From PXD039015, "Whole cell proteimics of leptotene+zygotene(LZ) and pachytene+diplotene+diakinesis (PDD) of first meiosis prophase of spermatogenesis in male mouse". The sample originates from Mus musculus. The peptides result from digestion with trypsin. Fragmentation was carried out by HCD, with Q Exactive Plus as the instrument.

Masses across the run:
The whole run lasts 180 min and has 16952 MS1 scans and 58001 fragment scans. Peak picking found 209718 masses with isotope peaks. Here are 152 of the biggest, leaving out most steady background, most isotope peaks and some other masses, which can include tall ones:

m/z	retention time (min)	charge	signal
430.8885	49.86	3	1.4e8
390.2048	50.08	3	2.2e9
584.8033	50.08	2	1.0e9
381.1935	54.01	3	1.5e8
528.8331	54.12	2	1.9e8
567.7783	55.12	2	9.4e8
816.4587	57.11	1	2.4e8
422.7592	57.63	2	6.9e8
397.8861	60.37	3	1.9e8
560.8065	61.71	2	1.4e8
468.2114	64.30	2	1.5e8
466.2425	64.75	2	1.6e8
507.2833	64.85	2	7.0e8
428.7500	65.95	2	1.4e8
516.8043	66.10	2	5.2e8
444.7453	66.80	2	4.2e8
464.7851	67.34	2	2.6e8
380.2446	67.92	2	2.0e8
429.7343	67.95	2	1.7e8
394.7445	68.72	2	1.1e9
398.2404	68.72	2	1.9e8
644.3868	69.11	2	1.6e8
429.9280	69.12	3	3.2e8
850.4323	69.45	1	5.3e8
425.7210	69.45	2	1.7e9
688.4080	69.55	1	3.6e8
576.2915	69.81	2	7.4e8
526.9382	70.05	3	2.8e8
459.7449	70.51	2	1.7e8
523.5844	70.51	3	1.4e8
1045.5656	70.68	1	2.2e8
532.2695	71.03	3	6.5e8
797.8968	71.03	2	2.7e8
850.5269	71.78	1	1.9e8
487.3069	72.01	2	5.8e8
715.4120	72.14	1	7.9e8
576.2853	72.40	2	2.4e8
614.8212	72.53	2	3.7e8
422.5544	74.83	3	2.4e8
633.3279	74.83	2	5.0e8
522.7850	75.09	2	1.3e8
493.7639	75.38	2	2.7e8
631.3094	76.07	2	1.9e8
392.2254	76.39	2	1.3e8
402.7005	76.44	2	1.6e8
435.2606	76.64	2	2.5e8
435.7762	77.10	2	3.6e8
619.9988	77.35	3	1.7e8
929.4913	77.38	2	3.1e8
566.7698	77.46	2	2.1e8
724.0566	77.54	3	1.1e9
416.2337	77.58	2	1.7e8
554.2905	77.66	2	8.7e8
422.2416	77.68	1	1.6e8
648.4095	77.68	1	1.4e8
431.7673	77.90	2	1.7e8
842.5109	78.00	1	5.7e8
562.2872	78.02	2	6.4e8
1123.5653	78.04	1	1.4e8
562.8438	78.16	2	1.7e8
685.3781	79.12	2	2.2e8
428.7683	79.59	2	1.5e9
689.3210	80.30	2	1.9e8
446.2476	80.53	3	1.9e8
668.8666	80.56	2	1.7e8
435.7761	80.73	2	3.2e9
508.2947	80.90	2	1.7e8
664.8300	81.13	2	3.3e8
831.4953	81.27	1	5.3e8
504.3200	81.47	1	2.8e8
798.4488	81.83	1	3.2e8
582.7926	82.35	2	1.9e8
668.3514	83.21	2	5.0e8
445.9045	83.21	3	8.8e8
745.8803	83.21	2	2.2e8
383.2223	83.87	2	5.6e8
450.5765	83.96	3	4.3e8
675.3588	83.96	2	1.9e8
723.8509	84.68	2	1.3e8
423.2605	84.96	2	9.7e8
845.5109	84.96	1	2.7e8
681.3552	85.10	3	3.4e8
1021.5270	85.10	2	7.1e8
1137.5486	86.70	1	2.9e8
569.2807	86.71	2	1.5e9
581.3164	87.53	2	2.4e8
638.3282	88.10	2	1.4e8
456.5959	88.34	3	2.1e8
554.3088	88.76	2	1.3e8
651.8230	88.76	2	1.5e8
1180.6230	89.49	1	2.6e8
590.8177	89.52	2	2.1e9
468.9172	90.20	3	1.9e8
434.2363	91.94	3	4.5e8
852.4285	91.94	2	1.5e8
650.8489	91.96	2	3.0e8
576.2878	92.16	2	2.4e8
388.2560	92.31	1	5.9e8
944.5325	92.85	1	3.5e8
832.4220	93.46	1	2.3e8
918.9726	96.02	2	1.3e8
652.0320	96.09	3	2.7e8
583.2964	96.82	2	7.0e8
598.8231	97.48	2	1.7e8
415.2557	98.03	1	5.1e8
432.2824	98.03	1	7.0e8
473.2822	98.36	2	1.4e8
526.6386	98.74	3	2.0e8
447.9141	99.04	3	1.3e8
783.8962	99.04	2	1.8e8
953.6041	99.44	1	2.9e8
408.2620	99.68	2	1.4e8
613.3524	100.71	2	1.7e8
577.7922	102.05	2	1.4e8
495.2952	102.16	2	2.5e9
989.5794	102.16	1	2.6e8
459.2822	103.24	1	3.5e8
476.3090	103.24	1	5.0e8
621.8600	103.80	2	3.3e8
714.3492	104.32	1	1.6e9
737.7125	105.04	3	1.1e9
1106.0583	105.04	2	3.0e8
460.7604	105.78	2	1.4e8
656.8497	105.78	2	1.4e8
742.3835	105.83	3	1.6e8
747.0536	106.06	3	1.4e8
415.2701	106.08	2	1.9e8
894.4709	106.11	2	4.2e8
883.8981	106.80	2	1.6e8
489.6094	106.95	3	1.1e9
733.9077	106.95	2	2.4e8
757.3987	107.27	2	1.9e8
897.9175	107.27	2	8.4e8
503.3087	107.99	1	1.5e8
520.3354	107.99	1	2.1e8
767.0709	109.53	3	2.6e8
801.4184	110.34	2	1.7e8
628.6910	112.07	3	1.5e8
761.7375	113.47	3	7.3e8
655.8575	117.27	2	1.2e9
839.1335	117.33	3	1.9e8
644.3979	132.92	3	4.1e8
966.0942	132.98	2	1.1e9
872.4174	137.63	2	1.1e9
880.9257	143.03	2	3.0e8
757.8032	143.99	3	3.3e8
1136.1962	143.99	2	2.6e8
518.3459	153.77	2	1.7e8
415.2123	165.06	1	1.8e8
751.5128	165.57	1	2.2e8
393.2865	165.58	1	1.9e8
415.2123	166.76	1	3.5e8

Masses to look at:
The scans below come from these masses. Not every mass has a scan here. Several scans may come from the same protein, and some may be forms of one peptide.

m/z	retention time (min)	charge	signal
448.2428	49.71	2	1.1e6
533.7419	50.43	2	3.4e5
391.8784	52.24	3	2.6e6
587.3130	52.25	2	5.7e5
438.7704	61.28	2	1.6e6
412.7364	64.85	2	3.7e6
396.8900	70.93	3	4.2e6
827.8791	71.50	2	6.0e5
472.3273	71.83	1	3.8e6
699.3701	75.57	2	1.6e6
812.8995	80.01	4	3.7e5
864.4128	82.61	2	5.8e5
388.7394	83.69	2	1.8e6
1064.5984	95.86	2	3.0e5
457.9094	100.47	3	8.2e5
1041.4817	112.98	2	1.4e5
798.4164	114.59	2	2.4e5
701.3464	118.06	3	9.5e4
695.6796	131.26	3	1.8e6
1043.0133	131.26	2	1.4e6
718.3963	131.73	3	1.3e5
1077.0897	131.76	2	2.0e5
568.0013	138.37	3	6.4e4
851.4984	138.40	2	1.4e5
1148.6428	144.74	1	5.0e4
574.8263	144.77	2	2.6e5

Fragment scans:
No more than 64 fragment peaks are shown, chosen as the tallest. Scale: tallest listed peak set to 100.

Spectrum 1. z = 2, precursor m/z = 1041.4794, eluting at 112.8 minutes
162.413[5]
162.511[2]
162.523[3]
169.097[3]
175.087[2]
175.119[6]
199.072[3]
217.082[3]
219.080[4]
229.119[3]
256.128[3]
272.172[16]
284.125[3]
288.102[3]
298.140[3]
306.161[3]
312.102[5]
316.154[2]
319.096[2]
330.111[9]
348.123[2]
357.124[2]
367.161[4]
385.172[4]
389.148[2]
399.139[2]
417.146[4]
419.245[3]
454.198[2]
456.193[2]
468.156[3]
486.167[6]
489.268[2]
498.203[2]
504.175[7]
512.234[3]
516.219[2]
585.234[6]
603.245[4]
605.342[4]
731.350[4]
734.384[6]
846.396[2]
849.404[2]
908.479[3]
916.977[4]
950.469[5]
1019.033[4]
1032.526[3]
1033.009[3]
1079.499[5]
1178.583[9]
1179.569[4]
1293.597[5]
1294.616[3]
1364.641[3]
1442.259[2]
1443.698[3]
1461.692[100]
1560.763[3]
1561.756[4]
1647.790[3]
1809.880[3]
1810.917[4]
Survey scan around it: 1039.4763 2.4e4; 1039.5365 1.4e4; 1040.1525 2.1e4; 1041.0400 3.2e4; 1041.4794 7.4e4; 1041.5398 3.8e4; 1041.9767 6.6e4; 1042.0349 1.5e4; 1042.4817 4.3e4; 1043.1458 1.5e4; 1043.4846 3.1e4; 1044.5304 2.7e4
Peak identities: 175.119 y1 +R, 306.161 y2 +M, 419.245 y3 +L, 605.342 y5 +SV, 734.384 y6 +E, 849.404 y7 +D, 950.469 y8 +T, 1079.499 y9 +E, 1178.583 y10 +V, 1293.597 y11 +D, 1364.641 y12 +A, 1461.692 y13 +P, 731.350 y13++, 1560.763 y14 +V, 1647.790 y15 +S, 217.082 b2 +ES, 348.123 b3 +M, 1443.698 y13-H2O, 199.072 b2-H2O, 330.111 b3-H2O, 417.146 b4-H2O, 504.175 b5-H2O, 603.245 b6-H2O, 169.097 int(PA), 219.080 int(SM), 229.119 int(VE), 284.125 int(PAD), 512.234 int(PADVE), 1561.756 y14 isotope
What it could be:
* ESMSSVPADVETDESVLMR: 99%

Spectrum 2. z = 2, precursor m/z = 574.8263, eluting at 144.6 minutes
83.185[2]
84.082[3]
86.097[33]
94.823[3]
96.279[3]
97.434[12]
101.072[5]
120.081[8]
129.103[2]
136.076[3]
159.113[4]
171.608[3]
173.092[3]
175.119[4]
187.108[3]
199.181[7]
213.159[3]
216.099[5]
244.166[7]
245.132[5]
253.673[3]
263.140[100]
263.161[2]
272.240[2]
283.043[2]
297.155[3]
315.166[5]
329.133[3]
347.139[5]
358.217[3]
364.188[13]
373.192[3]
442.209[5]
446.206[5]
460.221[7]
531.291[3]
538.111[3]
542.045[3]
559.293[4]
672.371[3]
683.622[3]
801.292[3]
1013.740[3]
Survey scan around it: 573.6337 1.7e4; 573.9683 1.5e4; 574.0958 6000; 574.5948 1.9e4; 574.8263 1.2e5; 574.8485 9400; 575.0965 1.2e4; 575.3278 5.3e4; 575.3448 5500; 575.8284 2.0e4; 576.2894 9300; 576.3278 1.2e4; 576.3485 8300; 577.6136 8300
Peak identities: 263.140 y2 +PF, 364.188 y3 +T, 187.108 b2 +VS, 315.166 b3 +Q, 446.206 b4 +M, 559.293 b5 +L, 672.371 b6 +I, 297.155 b3-H2O, 159.113 a2, 216.099 int(SQ), 245.132 int(ML), 347.139 int(SQM), 358.217 int(MLI), 373.192 int(QML), 460.221 int(SQML), 86.097 immonium L/I, 101.072 immonium Q, 120.081 immonium F
What it could be:
* VSQMLILTPF: 99%

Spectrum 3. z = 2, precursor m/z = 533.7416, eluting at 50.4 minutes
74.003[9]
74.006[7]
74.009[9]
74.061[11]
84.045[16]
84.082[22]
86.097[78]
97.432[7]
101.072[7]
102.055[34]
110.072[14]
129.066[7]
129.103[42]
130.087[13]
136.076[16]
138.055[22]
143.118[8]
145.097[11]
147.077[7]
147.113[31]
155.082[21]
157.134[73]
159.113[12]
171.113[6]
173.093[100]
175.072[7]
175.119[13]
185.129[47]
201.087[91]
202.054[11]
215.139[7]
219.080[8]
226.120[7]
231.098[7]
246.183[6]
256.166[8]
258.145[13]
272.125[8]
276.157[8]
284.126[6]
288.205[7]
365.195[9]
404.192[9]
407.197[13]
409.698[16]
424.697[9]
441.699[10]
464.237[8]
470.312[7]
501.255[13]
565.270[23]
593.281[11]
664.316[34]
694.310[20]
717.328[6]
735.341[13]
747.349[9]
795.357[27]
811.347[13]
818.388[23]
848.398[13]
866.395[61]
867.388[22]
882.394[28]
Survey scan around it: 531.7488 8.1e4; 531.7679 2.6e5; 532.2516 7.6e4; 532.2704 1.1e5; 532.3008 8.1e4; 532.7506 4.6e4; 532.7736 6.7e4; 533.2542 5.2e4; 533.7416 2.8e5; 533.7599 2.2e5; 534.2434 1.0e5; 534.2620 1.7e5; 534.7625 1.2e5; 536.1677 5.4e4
Peak identities: 147.113 y1 +K, 276.157 y2 +E, 407.197 y3 +M, 565.270 y5 +SA, 694.310 y6 +E, 795.357 y7 +T, 866.395 y8 +A, 201.087 b2 +AE, 272.125 b3 +A, 129.103 y1-H2O, 130.087 y1-NH3, 258.145 y2-H2O, 424.697 y8-H2O++, 173.093 a2, 74.061 immonium T, 84.045 immonium E-H2O, 84.082 immonium K-NH3, 102.055 immonium E
What it could be:
* AEATESAMEK: 99%

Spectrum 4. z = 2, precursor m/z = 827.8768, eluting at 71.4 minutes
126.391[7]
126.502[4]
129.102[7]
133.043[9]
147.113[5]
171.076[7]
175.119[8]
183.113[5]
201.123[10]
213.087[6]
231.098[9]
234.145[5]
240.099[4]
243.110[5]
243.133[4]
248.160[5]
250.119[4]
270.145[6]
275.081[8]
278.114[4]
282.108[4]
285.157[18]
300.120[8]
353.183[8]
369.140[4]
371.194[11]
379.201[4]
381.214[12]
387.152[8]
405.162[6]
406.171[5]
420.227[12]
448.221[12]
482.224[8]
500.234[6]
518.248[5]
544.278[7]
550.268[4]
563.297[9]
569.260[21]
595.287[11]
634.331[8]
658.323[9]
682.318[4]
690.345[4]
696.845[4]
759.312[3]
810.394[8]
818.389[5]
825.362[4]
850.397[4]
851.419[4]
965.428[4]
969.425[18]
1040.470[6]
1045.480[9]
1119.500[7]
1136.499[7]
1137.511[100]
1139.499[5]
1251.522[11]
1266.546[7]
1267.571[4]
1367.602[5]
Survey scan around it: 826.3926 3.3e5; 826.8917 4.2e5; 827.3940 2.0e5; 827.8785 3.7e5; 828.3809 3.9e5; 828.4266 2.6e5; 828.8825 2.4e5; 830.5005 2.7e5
Peak identities: 147.113 y1 +K, 248.160 y2 +T, 379.201 y3 +M, 595.287 y5 +SE, 825.362 y7 +TE, 969.425 y9 +GS, 1040.470 y10 +A, 1137.511 y11 +P, 569.260 y11++, 1266.546 y12 +E, 1367.602 y13 +T, 201.123 b2 +LS, 518.248 b5 +STE, 129.102 y1-H2O, 1119.500 y11-H2O, 183.113 b2-H2O, 270.145 b3-H2O, 371.194 b4-H2O, 500.234 b5-H2O, 213.087 int(TE-H2O), 231.098 int(TE), 405.162 int(SSTE)
What it could be:
* LSSTEPAGSTESEMTK: 90%

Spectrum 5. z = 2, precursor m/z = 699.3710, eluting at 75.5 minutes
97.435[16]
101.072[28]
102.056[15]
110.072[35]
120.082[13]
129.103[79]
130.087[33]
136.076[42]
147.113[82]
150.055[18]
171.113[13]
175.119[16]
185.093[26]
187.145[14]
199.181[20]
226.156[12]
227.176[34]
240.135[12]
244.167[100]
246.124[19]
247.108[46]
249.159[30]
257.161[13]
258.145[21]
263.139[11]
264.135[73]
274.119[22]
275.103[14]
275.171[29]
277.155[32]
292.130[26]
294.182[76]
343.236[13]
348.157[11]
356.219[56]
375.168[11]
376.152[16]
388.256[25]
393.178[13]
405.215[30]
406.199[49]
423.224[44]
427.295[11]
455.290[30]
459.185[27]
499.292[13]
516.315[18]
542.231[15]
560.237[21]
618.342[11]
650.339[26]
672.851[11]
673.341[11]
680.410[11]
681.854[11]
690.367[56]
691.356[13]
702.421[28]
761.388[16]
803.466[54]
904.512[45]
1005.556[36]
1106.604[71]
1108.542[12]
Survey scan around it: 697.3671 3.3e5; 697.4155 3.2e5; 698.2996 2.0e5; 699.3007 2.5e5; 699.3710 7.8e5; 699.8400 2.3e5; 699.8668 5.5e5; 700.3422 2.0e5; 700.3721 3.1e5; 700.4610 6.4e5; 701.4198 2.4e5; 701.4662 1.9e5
Peak identities: 147.113 y1 +K, 275.171 y2 +Q, 388.256 y3 +L, 516.315 y4 +Q, 702.421 y6 +SV, 803.466 y7 +T, 904.512 y8 +T, 1005.556 y9 +T, 1106.604 y10 +T, 292.130 b2 +QY, 393.178 b3 +T, 129.103 y1-H2O, 130.087 y1-NH3, 257.161 y2-H2O, 258.145 y2-NH3, 499.292 y4-NH3, 274.119 b2-H2O, 275.103 b2-NH3, 375.168 b3-H2O, 376.152 b3-NH3, 101.072 a1, 264.135 a2, 690.367 prec-H2O++, 136.076 immonium Y
What it could be:
* QYTTTTSVQLQK: 99%

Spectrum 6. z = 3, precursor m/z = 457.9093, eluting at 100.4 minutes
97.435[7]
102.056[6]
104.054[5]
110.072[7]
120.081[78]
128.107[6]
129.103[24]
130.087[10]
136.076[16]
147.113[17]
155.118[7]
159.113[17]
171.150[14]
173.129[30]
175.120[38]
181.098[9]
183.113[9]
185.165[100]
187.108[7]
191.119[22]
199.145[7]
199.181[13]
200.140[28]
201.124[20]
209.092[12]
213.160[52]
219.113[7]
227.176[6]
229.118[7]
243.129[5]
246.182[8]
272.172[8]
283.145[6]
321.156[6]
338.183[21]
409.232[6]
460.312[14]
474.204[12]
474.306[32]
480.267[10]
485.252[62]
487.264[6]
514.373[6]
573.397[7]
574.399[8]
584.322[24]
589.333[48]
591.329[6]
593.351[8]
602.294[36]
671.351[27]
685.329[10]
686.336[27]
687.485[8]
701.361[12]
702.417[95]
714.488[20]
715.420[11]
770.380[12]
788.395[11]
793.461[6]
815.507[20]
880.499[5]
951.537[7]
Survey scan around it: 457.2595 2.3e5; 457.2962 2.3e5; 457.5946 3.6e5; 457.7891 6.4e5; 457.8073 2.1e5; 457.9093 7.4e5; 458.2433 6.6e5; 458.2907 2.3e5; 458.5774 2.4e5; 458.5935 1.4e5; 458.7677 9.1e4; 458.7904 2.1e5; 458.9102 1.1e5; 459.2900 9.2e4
Peak identities: 175.120 y1 +R, 338.183 y2 +Y, 485.252 y3 +F, 243.129 y3++, 584.322 y4 +V, 671.351 y5 +S, 487.264 b5, 602.294 b6 +D, 701.361 b7 +V, 788.395 b8 +S, 321.156 y2-NH3, 770.380 b8-H2O, 120.081 immonium F, 136.076 immonium Y
What it could be:
* KPGGFDVSVFYR: 99%

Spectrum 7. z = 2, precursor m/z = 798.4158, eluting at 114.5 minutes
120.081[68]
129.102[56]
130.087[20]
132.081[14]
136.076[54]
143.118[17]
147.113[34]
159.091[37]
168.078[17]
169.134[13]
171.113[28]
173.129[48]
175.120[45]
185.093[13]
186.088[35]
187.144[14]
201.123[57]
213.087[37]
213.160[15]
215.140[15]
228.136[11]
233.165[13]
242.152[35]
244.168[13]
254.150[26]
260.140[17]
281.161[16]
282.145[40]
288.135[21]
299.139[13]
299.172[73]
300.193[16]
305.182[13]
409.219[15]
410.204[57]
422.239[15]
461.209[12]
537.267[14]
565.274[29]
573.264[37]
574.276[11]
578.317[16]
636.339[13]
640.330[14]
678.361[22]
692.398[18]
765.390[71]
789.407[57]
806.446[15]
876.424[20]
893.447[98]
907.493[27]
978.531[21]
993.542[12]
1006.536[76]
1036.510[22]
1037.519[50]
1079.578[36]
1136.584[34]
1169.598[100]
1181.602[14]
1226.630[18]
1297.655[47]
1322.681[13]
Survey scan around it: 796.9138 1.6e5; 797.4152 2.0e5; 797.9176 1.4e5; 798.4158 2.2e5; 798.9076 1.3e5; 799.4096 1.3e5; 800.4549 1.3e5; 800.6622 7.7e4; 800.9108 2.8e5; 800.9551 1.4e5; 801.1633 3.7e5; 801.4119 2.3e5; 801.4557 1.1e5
Peak identities: 175.120 y1 +R, 565.274 y4 +NFE, 678.361 y5 +L, 765.390 y6 +S, 893.447 y7 +Q, 1006.536 y8 +L, 1169.598 y9 +Y, 1297.655 y10 +Q, 186.088 b2 +QG, 299.172 b3 +L, 876.424 y7-NH3, 640.330 y10-H2O++, 168.078 b2-H2O, 281.161 b3-H2O, 282.145 b3-NH3, 409.219 b4-H2O, 410.204 b4-NH3, 573.264 b5-NH3, 789.407 prec-H2O++, 143.118 int(GL-CO), 171.113 int(GL), 173.129 int(SL-CO), 201.123 int(SL), 228.136 int(LN), 242.152 int(LQ), 120.081 immonium F, 136.076 immonium Y
What it could be:
* QGLQYLQSLNFER: 99%
Probably mixed in: SAPDFTATAVVDGAFK, 2+, precursor 798.90. Ions: 147.113 y1, 422.239 y4, 537.267 y5, 636.339 y6, 806.446 y8, 907.493 y9, 978.531 y10, 1079.578 y11

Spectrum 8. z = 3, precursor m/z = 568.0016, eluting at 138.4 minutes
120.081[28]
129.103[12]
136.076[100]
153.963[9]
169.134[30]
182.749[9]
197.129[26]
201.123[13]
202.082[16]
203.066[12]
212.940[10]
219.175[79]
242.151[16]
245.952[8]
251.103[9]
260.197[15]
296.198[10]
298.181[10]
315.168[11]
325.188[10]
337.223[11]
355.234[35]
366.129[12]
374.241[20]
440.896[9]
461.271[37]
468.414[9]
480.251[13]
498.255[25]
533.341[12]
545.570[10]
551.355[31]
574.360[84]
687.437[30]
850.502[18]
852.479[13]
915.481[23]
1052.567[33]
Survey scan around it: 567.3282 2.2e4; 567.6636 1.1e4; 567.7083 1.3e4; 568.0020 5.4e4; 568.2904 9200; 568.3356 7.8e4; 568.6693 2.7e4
Peak identities: 260.197 y2 +LK, 374.241 y3 +N, 461.271 y4 +S, 574.360 y5 +L, 687.437 y6 +L, 850.502 y7 +Y, 1052.567 y9 +SD, 242.151 b2 +QL, 355.234 b3 +I, 551.355 b5 +PV, 852.479 b8 +VSD, 129.103 y1-H2O, 337.223 b3-H2O, 533.341 b5-H2O, 169.134 int(PV-CO), 197.129 int(PV), 201.123 int(LS), 202.082 int(SN), 203.066 int(SD), 296.198 int(PVV), 315.168 int(LSN), 366.129 int(SDY), 498.255 int(PVVSD), 136.076 immonium Y
What it could be:
* QLIPVVSDYLLSNLK: 99%

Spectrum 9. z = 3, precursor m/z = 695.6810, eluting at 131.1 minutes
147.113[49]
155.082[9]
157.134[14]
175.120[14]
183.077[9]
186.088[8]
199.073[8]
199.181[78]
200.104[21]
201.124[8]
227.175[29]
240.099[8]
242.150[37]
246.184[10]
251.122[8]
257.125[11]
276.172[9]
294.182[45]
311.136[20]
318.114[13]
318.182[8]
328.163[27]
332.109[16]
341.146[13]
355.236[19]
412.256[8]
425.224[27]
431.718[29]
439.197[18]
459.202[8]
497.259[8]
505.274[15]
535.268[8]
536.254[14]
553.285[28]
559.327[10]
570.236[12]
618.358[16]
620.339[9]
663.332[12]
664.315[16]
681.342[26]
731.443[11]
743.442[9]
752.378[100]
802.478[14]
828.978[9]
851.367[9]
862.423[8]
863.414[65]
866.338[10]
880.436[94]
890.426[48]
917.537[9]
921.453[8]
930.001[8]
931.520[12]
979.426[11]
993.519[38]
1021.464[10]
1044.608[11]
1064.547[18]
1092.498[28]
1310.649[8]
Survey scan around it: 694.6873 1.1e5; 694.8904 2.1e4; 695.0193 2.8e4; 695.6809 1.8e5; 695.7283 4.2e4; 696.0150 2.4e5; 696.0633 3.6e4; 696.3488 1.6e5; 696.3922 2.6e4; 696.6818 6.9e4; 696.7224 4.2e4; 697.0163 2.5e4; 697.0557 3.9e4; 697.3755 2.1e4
Peak identities: 147.113 y1 +K, 294.182 y2 +F, 425.224 y3 +M, 553.285 y4 +Q, 681.342 y5 +Q, 752.378 y6 +A, 880.436 y7 +Q, 993.519 y8 +I, 497.259 y8++, 1064.547 y9 +A, 227.175 b2 +LL, 355.236 b3 +Q, 412.256 b4 +G, 559.327 b5 +F, 890.426 b8 +SED, 1021.464 b9 +M, 1092.498 b10 +A, 276.172 y2-H2O, 535.268 y4-H2O, 536.254 y4-NH3, 664.315 y5-NH3, 863.414 y7-NH3, 199.181 a2, 186.088 int(QG), 200.104 int(QA), 242.150 int(LQ), 257.125 int(QQ), 318.114 int(DMA), 328.163 int(QAQ), 332.109 int(SED), 459.202 int(AQQM)
What it could be:
* LLQGFSEDMAIQAQQMFK: 99%

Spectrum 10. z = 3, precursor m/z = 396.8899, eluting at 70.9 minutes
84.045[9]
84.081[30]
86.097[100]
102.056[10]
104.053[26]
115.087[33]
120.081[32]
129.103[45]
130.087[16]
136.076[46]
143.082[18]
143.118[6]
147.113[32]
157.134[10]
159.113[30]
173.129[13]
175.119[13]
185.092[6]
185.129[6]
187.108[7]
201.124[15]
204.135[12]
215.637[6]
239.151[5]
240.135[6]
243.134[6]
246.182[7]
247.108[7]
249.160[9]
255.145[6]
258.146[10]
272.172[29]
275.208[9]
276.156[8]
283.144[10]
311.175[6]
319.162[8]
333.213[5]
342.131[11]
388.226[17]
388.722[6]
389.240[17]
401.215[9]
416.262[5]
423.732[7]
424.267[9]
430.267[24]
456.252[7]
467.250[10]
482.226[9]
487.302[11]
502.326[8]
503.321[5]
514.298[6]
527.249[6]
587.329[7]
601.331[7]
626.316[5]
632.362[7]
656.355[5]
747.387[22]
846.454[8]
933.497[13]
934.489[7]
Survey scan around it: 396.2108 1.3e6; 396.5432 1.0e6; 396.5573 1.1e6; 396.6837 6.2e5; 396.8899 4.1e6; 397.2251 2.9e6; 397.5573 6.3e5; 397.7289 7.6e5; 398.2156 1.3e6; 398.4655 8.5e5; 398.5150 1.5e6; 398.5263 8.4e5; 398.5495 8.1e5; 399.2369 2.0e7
Peak identities: 147.113 y1 +K, 275.208 y2 +K, 503.321 y4 +VE, 632.362 y5 +E, 747.387 y6 +D, 846.454 y7 +V, 423.732 y7++, 933.497 y8 +S, 467.250 y8++, 143.082 b2 +AA, 129.103 y1-H2O, 130.087 y1-NH3, 115.087 a2, 84.045 immonium E-H2O, 84.081 immonium K-NH3, 86.097 immonium L/I, 102.056 immonium E
What it could be:
* AALSVDEVEKK: 99%

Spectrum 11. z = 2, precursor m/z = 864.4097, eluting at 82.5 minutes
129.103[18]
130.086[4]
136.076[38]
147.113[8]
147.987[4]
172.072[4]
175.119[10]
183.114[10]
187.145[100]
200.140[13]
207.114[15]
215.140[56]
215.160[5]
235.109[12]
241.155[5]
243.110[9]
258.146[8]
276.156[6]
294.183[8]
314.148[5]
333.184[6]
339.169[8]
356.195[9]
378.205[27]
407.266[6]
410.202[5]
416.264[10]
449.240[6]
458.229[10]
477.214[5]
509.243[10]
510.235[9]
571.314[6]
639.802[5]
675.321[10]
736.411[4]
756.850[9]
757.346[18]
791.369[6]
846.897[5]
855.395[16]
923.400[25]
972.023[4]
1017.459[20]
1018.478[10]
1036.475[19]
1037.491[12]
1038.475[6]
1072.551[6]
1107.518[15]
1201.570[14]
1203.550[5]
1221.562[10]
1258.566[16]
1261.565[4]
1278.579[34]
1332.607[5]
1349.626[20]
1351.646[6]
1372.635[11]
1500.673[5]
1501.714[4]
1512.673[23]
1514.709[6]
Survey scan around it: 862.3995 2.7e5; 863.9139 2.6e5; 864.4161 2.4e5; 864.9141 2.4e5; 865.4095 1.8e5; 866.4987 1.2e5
Peak identities: 175.119 y1 +R, 416.264 y3 +IQ, 791.369 y6 +EMD, 1017.459 y8 +PE, 509.243 y8++, 1201.570 y10 +PS, 1258.566 y11 +G, 1372.635 y12 +N, 1500.673 y13 +Q, 356.195 b3 +QVQ, 339.169 b3-NH3, 510.235 b5-NH3, 200.140 a2, 855.395 prec-H2O++
What it could be:
* QVQNGPSPEEMDIQR: 99%

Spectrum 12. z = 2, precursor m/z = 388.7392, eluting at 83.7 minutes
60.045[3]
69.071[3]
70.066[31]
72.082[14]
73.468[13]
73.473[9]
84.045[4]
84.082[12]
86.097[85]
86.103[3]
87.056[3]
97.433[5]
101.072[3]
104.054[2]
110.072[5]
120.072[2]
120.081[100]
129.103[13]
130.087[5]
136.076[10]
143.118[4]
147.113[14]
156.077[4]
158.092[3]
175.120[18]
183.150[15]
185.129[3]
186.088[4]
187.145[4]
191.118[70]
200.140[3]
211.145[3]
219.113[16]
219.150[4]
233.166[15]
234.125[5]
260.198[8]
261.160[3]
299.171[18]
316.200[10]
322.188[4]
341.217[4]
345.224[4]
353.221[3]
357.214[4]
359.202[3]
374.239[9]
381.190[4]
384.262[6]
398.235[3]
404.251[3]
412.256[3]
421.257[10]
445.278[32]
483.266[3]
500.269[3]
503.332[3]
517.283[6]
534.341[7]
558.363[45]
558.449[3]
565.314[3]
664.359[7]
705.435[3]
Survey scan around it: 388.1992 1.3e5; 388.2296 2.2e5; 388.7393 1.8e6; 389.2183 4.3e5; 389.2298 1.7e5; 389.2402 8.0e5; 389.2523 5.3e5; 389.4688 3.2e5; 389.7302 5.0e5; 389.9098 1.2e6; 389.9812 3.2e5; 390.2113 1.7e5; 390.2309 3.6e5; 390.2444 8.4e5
Peak identities: 147.113 y1 +K, 260.198 y2 +L, 374.239 y3 +N, 445.278 y4 +A, 558.363 y5 +I, 705.435 y6 +F, 353.221 y6++, 219.113 b2 +AF, 517.283 b5 +IAN, 129.103 y1-H2O, 130.087 y1-NH3, 357.214 y3-NH3, 191.118 a2, 158.092 int(AN-CO), 185.129 int(IA), 186.088 int(AN), 233.166 int(FI-CO), 261.160 int(FI), 299.171 int(IAN), 412.256 int(IANL), 84.082 immonium K-NH3, 86.097 immonium L/I, 87.056 immonium N, 120.081 immonium F
What it could be:
* AFIANLK: 99%

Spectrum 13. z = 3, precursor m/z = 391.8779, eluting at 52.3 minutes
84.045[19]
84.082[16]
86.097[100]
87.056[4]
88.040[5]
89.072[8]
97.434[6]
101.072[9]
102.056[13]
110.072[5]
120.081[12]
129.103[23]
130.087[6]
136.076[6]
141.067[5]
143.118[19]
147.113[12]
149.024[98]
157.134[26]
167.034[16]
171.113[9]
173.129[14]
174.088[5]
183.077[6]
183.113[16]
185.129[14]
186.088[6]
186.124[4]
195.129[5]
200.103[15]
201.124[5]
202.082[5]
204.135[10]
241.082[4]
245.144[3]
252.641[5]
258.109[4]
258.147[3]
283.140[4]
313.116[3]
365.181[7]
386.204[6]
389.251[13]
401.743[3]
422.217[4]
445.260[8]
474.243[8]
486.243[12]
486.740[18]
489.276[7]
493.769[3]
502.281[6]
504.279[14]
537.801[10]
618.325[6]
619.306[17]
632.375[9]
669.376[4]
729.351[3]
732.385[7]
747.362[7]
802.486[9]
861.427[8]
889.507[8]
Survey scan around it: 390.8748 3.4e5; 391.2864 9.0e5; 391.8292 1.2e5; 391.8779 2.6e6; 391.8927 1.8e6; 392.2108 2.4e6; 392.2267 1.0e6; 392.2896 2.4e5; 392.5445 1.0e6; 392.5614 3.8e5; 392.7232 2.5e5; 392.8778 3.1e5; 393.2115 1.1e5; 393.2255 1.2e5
Peak identities: 147.113 y1 +K, 204.135 y2 +G, 389.251 y4 +GK, 195.129 y4++, 504.279 y5 +D, 252.641 y5++, 619.306 y6 +D, 732.385 y7 +L, 861.427 y8 +E, 185.129 b2 +LA, 129.103 y1-H2O, 130.087 y1-NH3, 186.124 y2-H2O, 422.217 y8-H2O++, 486.243 y9-H2O++, 486.740 y9-NH3++, 157.134 a2, 386.204 prec-NH3+++, 84.045 immonium E-H2O, 84.082 immonium K-NH3, 86.097 immonium L/I, 88.040 immonium D, 101.072 immonium Q, 102.056 immonium E
What it could be:
* LAQELDDGKGK: 99%

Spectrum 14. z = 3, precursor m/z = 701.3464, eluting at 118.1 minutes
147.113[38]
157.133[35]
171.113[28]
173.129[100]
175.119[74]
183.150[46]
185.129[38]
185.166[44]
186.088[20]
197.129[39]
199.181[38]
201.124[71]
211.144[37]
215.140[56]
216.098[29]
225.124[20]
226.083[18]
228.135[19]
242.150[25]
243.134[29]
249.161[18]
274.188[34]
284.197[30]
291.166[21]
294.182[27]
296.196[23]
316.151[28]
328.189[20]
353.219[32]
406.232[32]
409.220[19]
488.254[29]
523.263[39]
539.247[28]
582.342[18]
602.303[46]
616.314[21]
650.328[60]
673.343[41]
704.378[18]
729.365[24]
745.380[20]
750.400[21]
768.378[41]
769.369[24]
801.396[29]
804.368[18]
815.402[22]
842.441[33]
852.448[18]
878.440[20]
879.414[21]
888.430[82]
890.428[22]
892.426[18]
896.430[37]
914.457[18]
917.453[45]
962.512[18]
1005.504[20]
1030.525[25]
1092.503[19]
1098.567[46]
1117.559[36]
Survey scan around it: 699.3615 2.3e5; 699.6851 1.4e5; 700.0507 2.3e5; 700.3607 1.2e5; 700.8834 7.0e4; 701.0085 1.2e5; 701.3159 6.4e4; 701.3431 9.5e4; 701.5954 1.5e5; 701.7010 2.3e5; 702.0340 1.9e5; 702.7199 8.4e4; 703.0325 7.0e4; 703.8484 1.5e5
Peak identities: 147.113 y1 +K, 294.182 y2 +F, 768.378 y6, 896.430 y7 +Q, 890.428 b8, 1092.503 b10 +MA, 704.378 y6-CH4SO, 199.181 a2
What it could be:
* LLQGFSEDMAIQAQQM[+15.9949]FK selected as M+1: 80%

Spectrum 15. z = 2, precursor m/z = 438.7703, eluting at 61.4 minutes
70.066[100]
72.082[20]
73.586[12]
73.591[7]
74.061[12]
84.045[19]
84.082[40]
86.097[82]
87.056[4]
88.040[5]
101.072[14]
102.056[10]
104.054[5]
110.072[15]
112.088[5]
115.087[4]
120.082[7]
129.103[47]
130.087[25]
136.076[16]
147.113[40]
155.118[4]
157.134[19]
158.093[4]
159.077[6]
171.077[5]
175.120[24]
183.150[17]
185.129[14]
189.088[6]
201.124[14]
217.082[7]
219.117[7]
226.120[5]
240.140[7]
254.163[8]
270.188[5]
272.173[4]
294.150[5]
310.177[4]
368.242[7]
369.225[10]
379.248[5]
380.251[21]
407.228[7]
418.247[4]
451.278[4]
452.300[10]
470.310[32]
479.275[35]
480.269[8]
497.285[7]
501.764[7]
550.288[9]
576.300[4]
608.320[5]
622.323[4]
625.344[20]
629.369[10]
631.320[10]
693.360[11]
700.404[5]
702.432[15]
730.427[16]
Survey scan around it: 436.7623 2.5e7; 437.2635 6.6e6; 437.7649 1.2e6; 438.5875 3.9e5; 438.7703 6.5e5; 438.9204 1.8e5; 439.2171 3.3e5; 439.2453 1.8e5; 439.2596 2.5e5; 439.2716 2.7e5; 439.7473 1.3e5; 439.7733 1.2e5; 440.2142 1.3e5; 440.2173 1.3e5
Peak identities: 147.113 y1 +K, 310.177 y2 +Y, 407.228 y3 +P, 470.310 b4, 730.427 b6 +PY, 129.103 y1-H2O, 130.087 y1-NH3, 452.300 b4-H2O, 702.432 a6, 70.066 immonium P, 84.082 immonium K-NH3, 86.097 immonium L/I, 112.088 immonium R-NH3, 136.076 immonium Y
What it could be:
* RLISPYK: 99%

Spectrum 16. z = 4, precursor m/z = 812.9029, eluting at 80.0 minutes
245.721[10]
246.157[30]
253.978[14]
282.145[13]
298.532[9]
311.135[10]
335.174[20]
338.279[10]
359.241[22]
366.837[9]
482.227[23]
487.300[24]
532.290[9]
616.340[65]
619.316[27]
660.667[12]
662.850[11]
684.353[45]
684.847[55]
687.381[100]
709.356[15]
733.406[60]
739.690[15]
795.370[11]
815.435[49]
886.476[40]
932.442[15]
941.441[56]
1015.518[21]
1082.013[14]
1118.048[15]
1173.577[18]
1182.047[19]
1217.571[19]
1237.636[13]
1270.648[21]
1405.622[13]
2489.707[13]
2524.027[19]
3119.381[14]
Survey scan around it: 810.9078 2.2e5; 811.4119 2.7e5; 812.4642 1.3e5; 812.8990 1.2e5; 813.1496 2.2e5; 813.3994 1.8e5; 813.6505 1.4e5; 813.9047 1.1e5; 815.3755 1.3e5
Peak identities: 246.157 y2 +AR, 359.241 y3 +L, 487.300 y4 +Q, 616.340 y5 +E, 687.381 y6 +A, 815.435 y7 +Q, 886.476 y8 +A, 1015.518 y9 +E, 1173.577 y11 +SA, 1270.648 y12 +P, 684.353 y13++ +P, 941.441 b19++, 1082.013 b22++ +PPS, 1182.047 b24++ +AE, 1217.571 b25++ +A, 932.442 b19-H2O++, 282.145 int(PPS), 482.227 int(PPSAE)
What it could be:
* VSGTNGSEKPSEKPAPDEAPPSAEAQAEQLAR: 90%

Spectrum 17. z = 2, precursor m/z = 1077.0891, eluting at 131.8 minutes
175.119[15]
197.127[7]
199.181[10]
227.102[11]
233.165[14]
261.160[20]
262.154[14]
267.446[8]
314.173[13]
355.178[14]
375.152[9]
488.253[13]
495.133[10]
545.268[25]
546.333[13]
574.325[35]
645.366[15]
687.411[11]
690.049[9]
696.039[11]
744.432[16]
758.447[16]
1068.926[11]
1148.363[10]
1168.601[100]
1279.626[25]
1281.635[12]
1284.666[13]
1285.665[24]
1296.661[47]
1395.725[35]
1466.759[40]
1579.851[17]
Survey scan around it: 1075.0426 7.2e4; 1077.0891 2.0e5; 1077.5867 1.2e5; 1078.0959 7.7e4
Peak identities: 175.119 y1 +R, 262.154 y2 +S, 488.253 y4 +PE, 545.268 y5 +G, 1168.601 y11, 1296.661 y12 +Q, 1395.725 y13 +V, 1466.759 y14 +A, 1579.851 y15 +I, 261.160 b2 +FI, 574.325 b5 +LEA, 687.411 b6 +I, 758.447 b7 +A, 1279.626 y12-NH3, 233.165 a2, 546.333 a5, 227.102 int(PE), 314.173 int(LEA)
What it could be:
* FILEAIAVQPGDQLLGPESR: 99%

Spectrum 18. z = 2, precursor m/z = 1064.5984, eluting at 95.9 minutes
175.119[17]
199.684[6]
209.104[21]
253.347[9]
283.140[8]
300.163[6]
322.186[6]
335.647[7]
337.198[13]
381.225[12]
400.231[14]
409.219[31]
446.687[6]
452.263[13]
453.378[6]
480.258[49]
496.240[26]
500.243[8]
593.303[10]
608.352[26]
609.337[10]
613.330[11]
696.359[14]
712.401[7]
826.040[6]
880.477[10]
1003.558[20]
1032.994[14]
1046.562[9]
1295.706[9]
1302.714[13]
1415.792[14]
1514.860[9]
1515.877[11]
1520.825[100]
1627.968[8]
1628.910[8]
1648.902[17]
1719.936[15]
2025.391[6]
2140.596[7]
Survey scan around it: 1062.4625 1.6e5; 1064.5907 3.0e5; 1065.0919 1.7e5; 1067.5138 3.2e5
Peak identities: 175.119 y1 +R, 322.186 y2 +F, 1295.706 y12, 712.401 y13++ +Q, 1520.825 y14 +P, 1648.902 y15 +K, 1719.936 y16 +A, 409.219 b4, 480.258 b5 +A, 608.352 b6 +K, 1003.558 b10, 381.225 a4, 452.263 a5, 209.104 int(HA), 283.140 int(PQG), 337.198 int(HAK)
What it could be:
* SALHAKPQGLILQYGTAGFR: 90%

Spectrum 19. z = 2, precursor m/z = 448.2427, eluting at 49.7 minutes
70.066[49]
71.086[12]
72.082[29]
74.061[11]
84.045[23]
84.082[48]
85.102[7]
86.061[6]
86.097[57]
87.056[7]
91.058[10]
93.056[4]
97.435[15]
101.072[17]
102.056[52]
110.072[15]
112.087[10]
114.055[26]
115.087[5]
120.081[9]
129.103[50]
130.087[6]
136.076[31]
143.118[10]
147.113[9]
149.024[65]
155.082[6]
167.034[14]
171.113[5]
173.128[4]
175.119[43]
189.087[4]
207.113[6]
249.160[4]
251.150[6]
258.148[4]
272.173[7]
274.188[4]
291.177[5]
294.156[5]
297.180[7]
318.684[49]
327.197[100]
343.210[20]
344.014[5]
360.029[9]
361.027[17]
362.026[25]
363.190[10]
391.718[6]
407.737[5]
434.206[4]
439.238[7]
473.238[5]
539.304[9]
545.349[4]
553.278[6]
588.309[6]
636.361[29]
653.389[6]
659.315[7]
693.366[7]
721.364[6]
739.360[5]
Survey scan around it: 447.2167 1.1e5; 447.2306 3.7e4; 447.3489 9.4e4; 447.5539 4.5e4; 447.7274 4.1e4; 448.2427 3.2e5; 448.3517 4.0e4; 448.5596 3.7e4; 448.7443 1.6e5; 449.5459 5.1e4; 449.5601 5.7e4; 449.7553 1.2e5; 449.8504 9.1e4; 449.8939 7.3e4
Peak identities: 175.119 y1 +R, 343.210 y3 +PA, 653.389 y6 +PGR, 327.197 y6++, 391.718 y7++ +E, 114.055 b1 +[+42.0106]-A, 553.278 b5, 721.364 b7 +PA, 539.304 y5-NH3, 636.361 y6-NH3, 318.684 y6-NH3++, 86.061 a1, 693.366 a7, 439.238 prec-H2O++, 70.066 immonium P, 84.045 immonium E-H2O, 102.056 immonium E, 112.087 immonium R-NH3
What it could be:
* [+42.0106]-AEPGRPAR: 95%

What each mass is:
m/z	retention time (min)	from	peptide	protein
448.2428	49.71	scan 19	[+42.0106]-AEPGRPAR	UPF0488 protein C8orf33 homolog (Q3U6N9)
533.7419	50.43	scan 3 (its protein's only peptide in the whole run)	AEATESAMEK	Hnrnpa2b1 (rests on one peptide)
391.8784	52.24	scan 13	LAQELDDGKGK	Pgm3
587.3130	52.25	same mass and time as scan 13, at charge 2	LAQELDDGKGK	Pgm3
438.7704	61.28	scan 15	RLISPYK	Hat1
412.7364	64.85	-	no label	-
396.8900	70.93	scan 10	AALSVDEVEKK	Eif4g1
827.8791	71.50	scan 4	LSSTEPAGSTESEMTK	Anln
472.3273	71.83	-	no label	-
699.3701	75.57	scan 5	QYTTTTSVQLQK	Htt
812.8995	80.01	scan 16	VSGTNGSEKPSEKPAPDEAPPSAEAQAEQLAR	UPF0488 protein C8orf33 homolog (Q3U6N9)
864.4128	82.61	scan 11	QVQNGPSPEEMDIQR	Evl
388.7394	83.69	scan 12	AFIANLK	Htt
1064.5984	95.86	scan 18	SALHAKPQGLILQYGTAGFR	Pgm3
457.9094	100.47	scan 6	KPGGFDVSVFYR	Xrcc6
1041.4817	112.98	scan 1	ESMSSVPADVETDESVLMR	Slbp
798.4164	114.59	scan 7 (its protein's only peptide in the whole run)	QGLQYLQSLNFER	Rrn3 (rests on one peptide)
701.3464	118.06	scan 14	LLQGFSEDMAIQAQQM[+15.9949]FK selected as M+1 (uncertain)	Hat1, if the peptide is right
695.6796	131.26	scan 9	LLQGFSEDMAIQAQQMFK	Hat1
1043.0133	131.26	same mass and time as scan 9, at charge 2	LLQGFSEDMAIQAQQMFK	Hat1
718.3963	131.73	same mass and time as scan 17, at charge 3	FILEAIAVQPGDQLLGPESR	Htt
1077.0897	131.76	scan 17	FILEAIAVQPGDQLLGPESR	Htt
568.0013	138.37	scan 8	QLIPVVSDYLLSNLK	Htt
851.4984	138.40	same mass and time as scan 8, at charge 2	QLIPVVSDYLLSNLK	Htt
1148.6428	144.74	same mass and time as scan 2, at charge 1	VSQMLILTPF	Hat1
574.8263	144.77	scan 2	VSQMLILTPF	Hat1

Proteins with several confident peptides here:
- Scans 2, 9 and 15: 3 peptides of Histone acetyltransferase type B catalytic subunit (Hat1, Q8BY71). These scans cover residues 235-244, 302-319 and 355-361 of its 416 residues. Scan 14 may belong here too.
- Scans 5, 8, 12 and 17: 4 peptides of Huntingtin (Htt, P42859). These scans cover residues 233-239, 1415-1426, 2292-2311 and 2778-2792 of its 3119 residues.
- Scans 13 and 18: 2 peptides of Phosphoacetylglucosamine mutase (Pgm3, Q9CYR6). These scans cover residues 10-29 and 390-400 of its 542 residues.
- Scans 16 and 19: 2 peptides of UPF0488 protein C8orf33 homolog (Q3U6N9). These scans cover residues 2-9 and 74-105 of its 222 residues.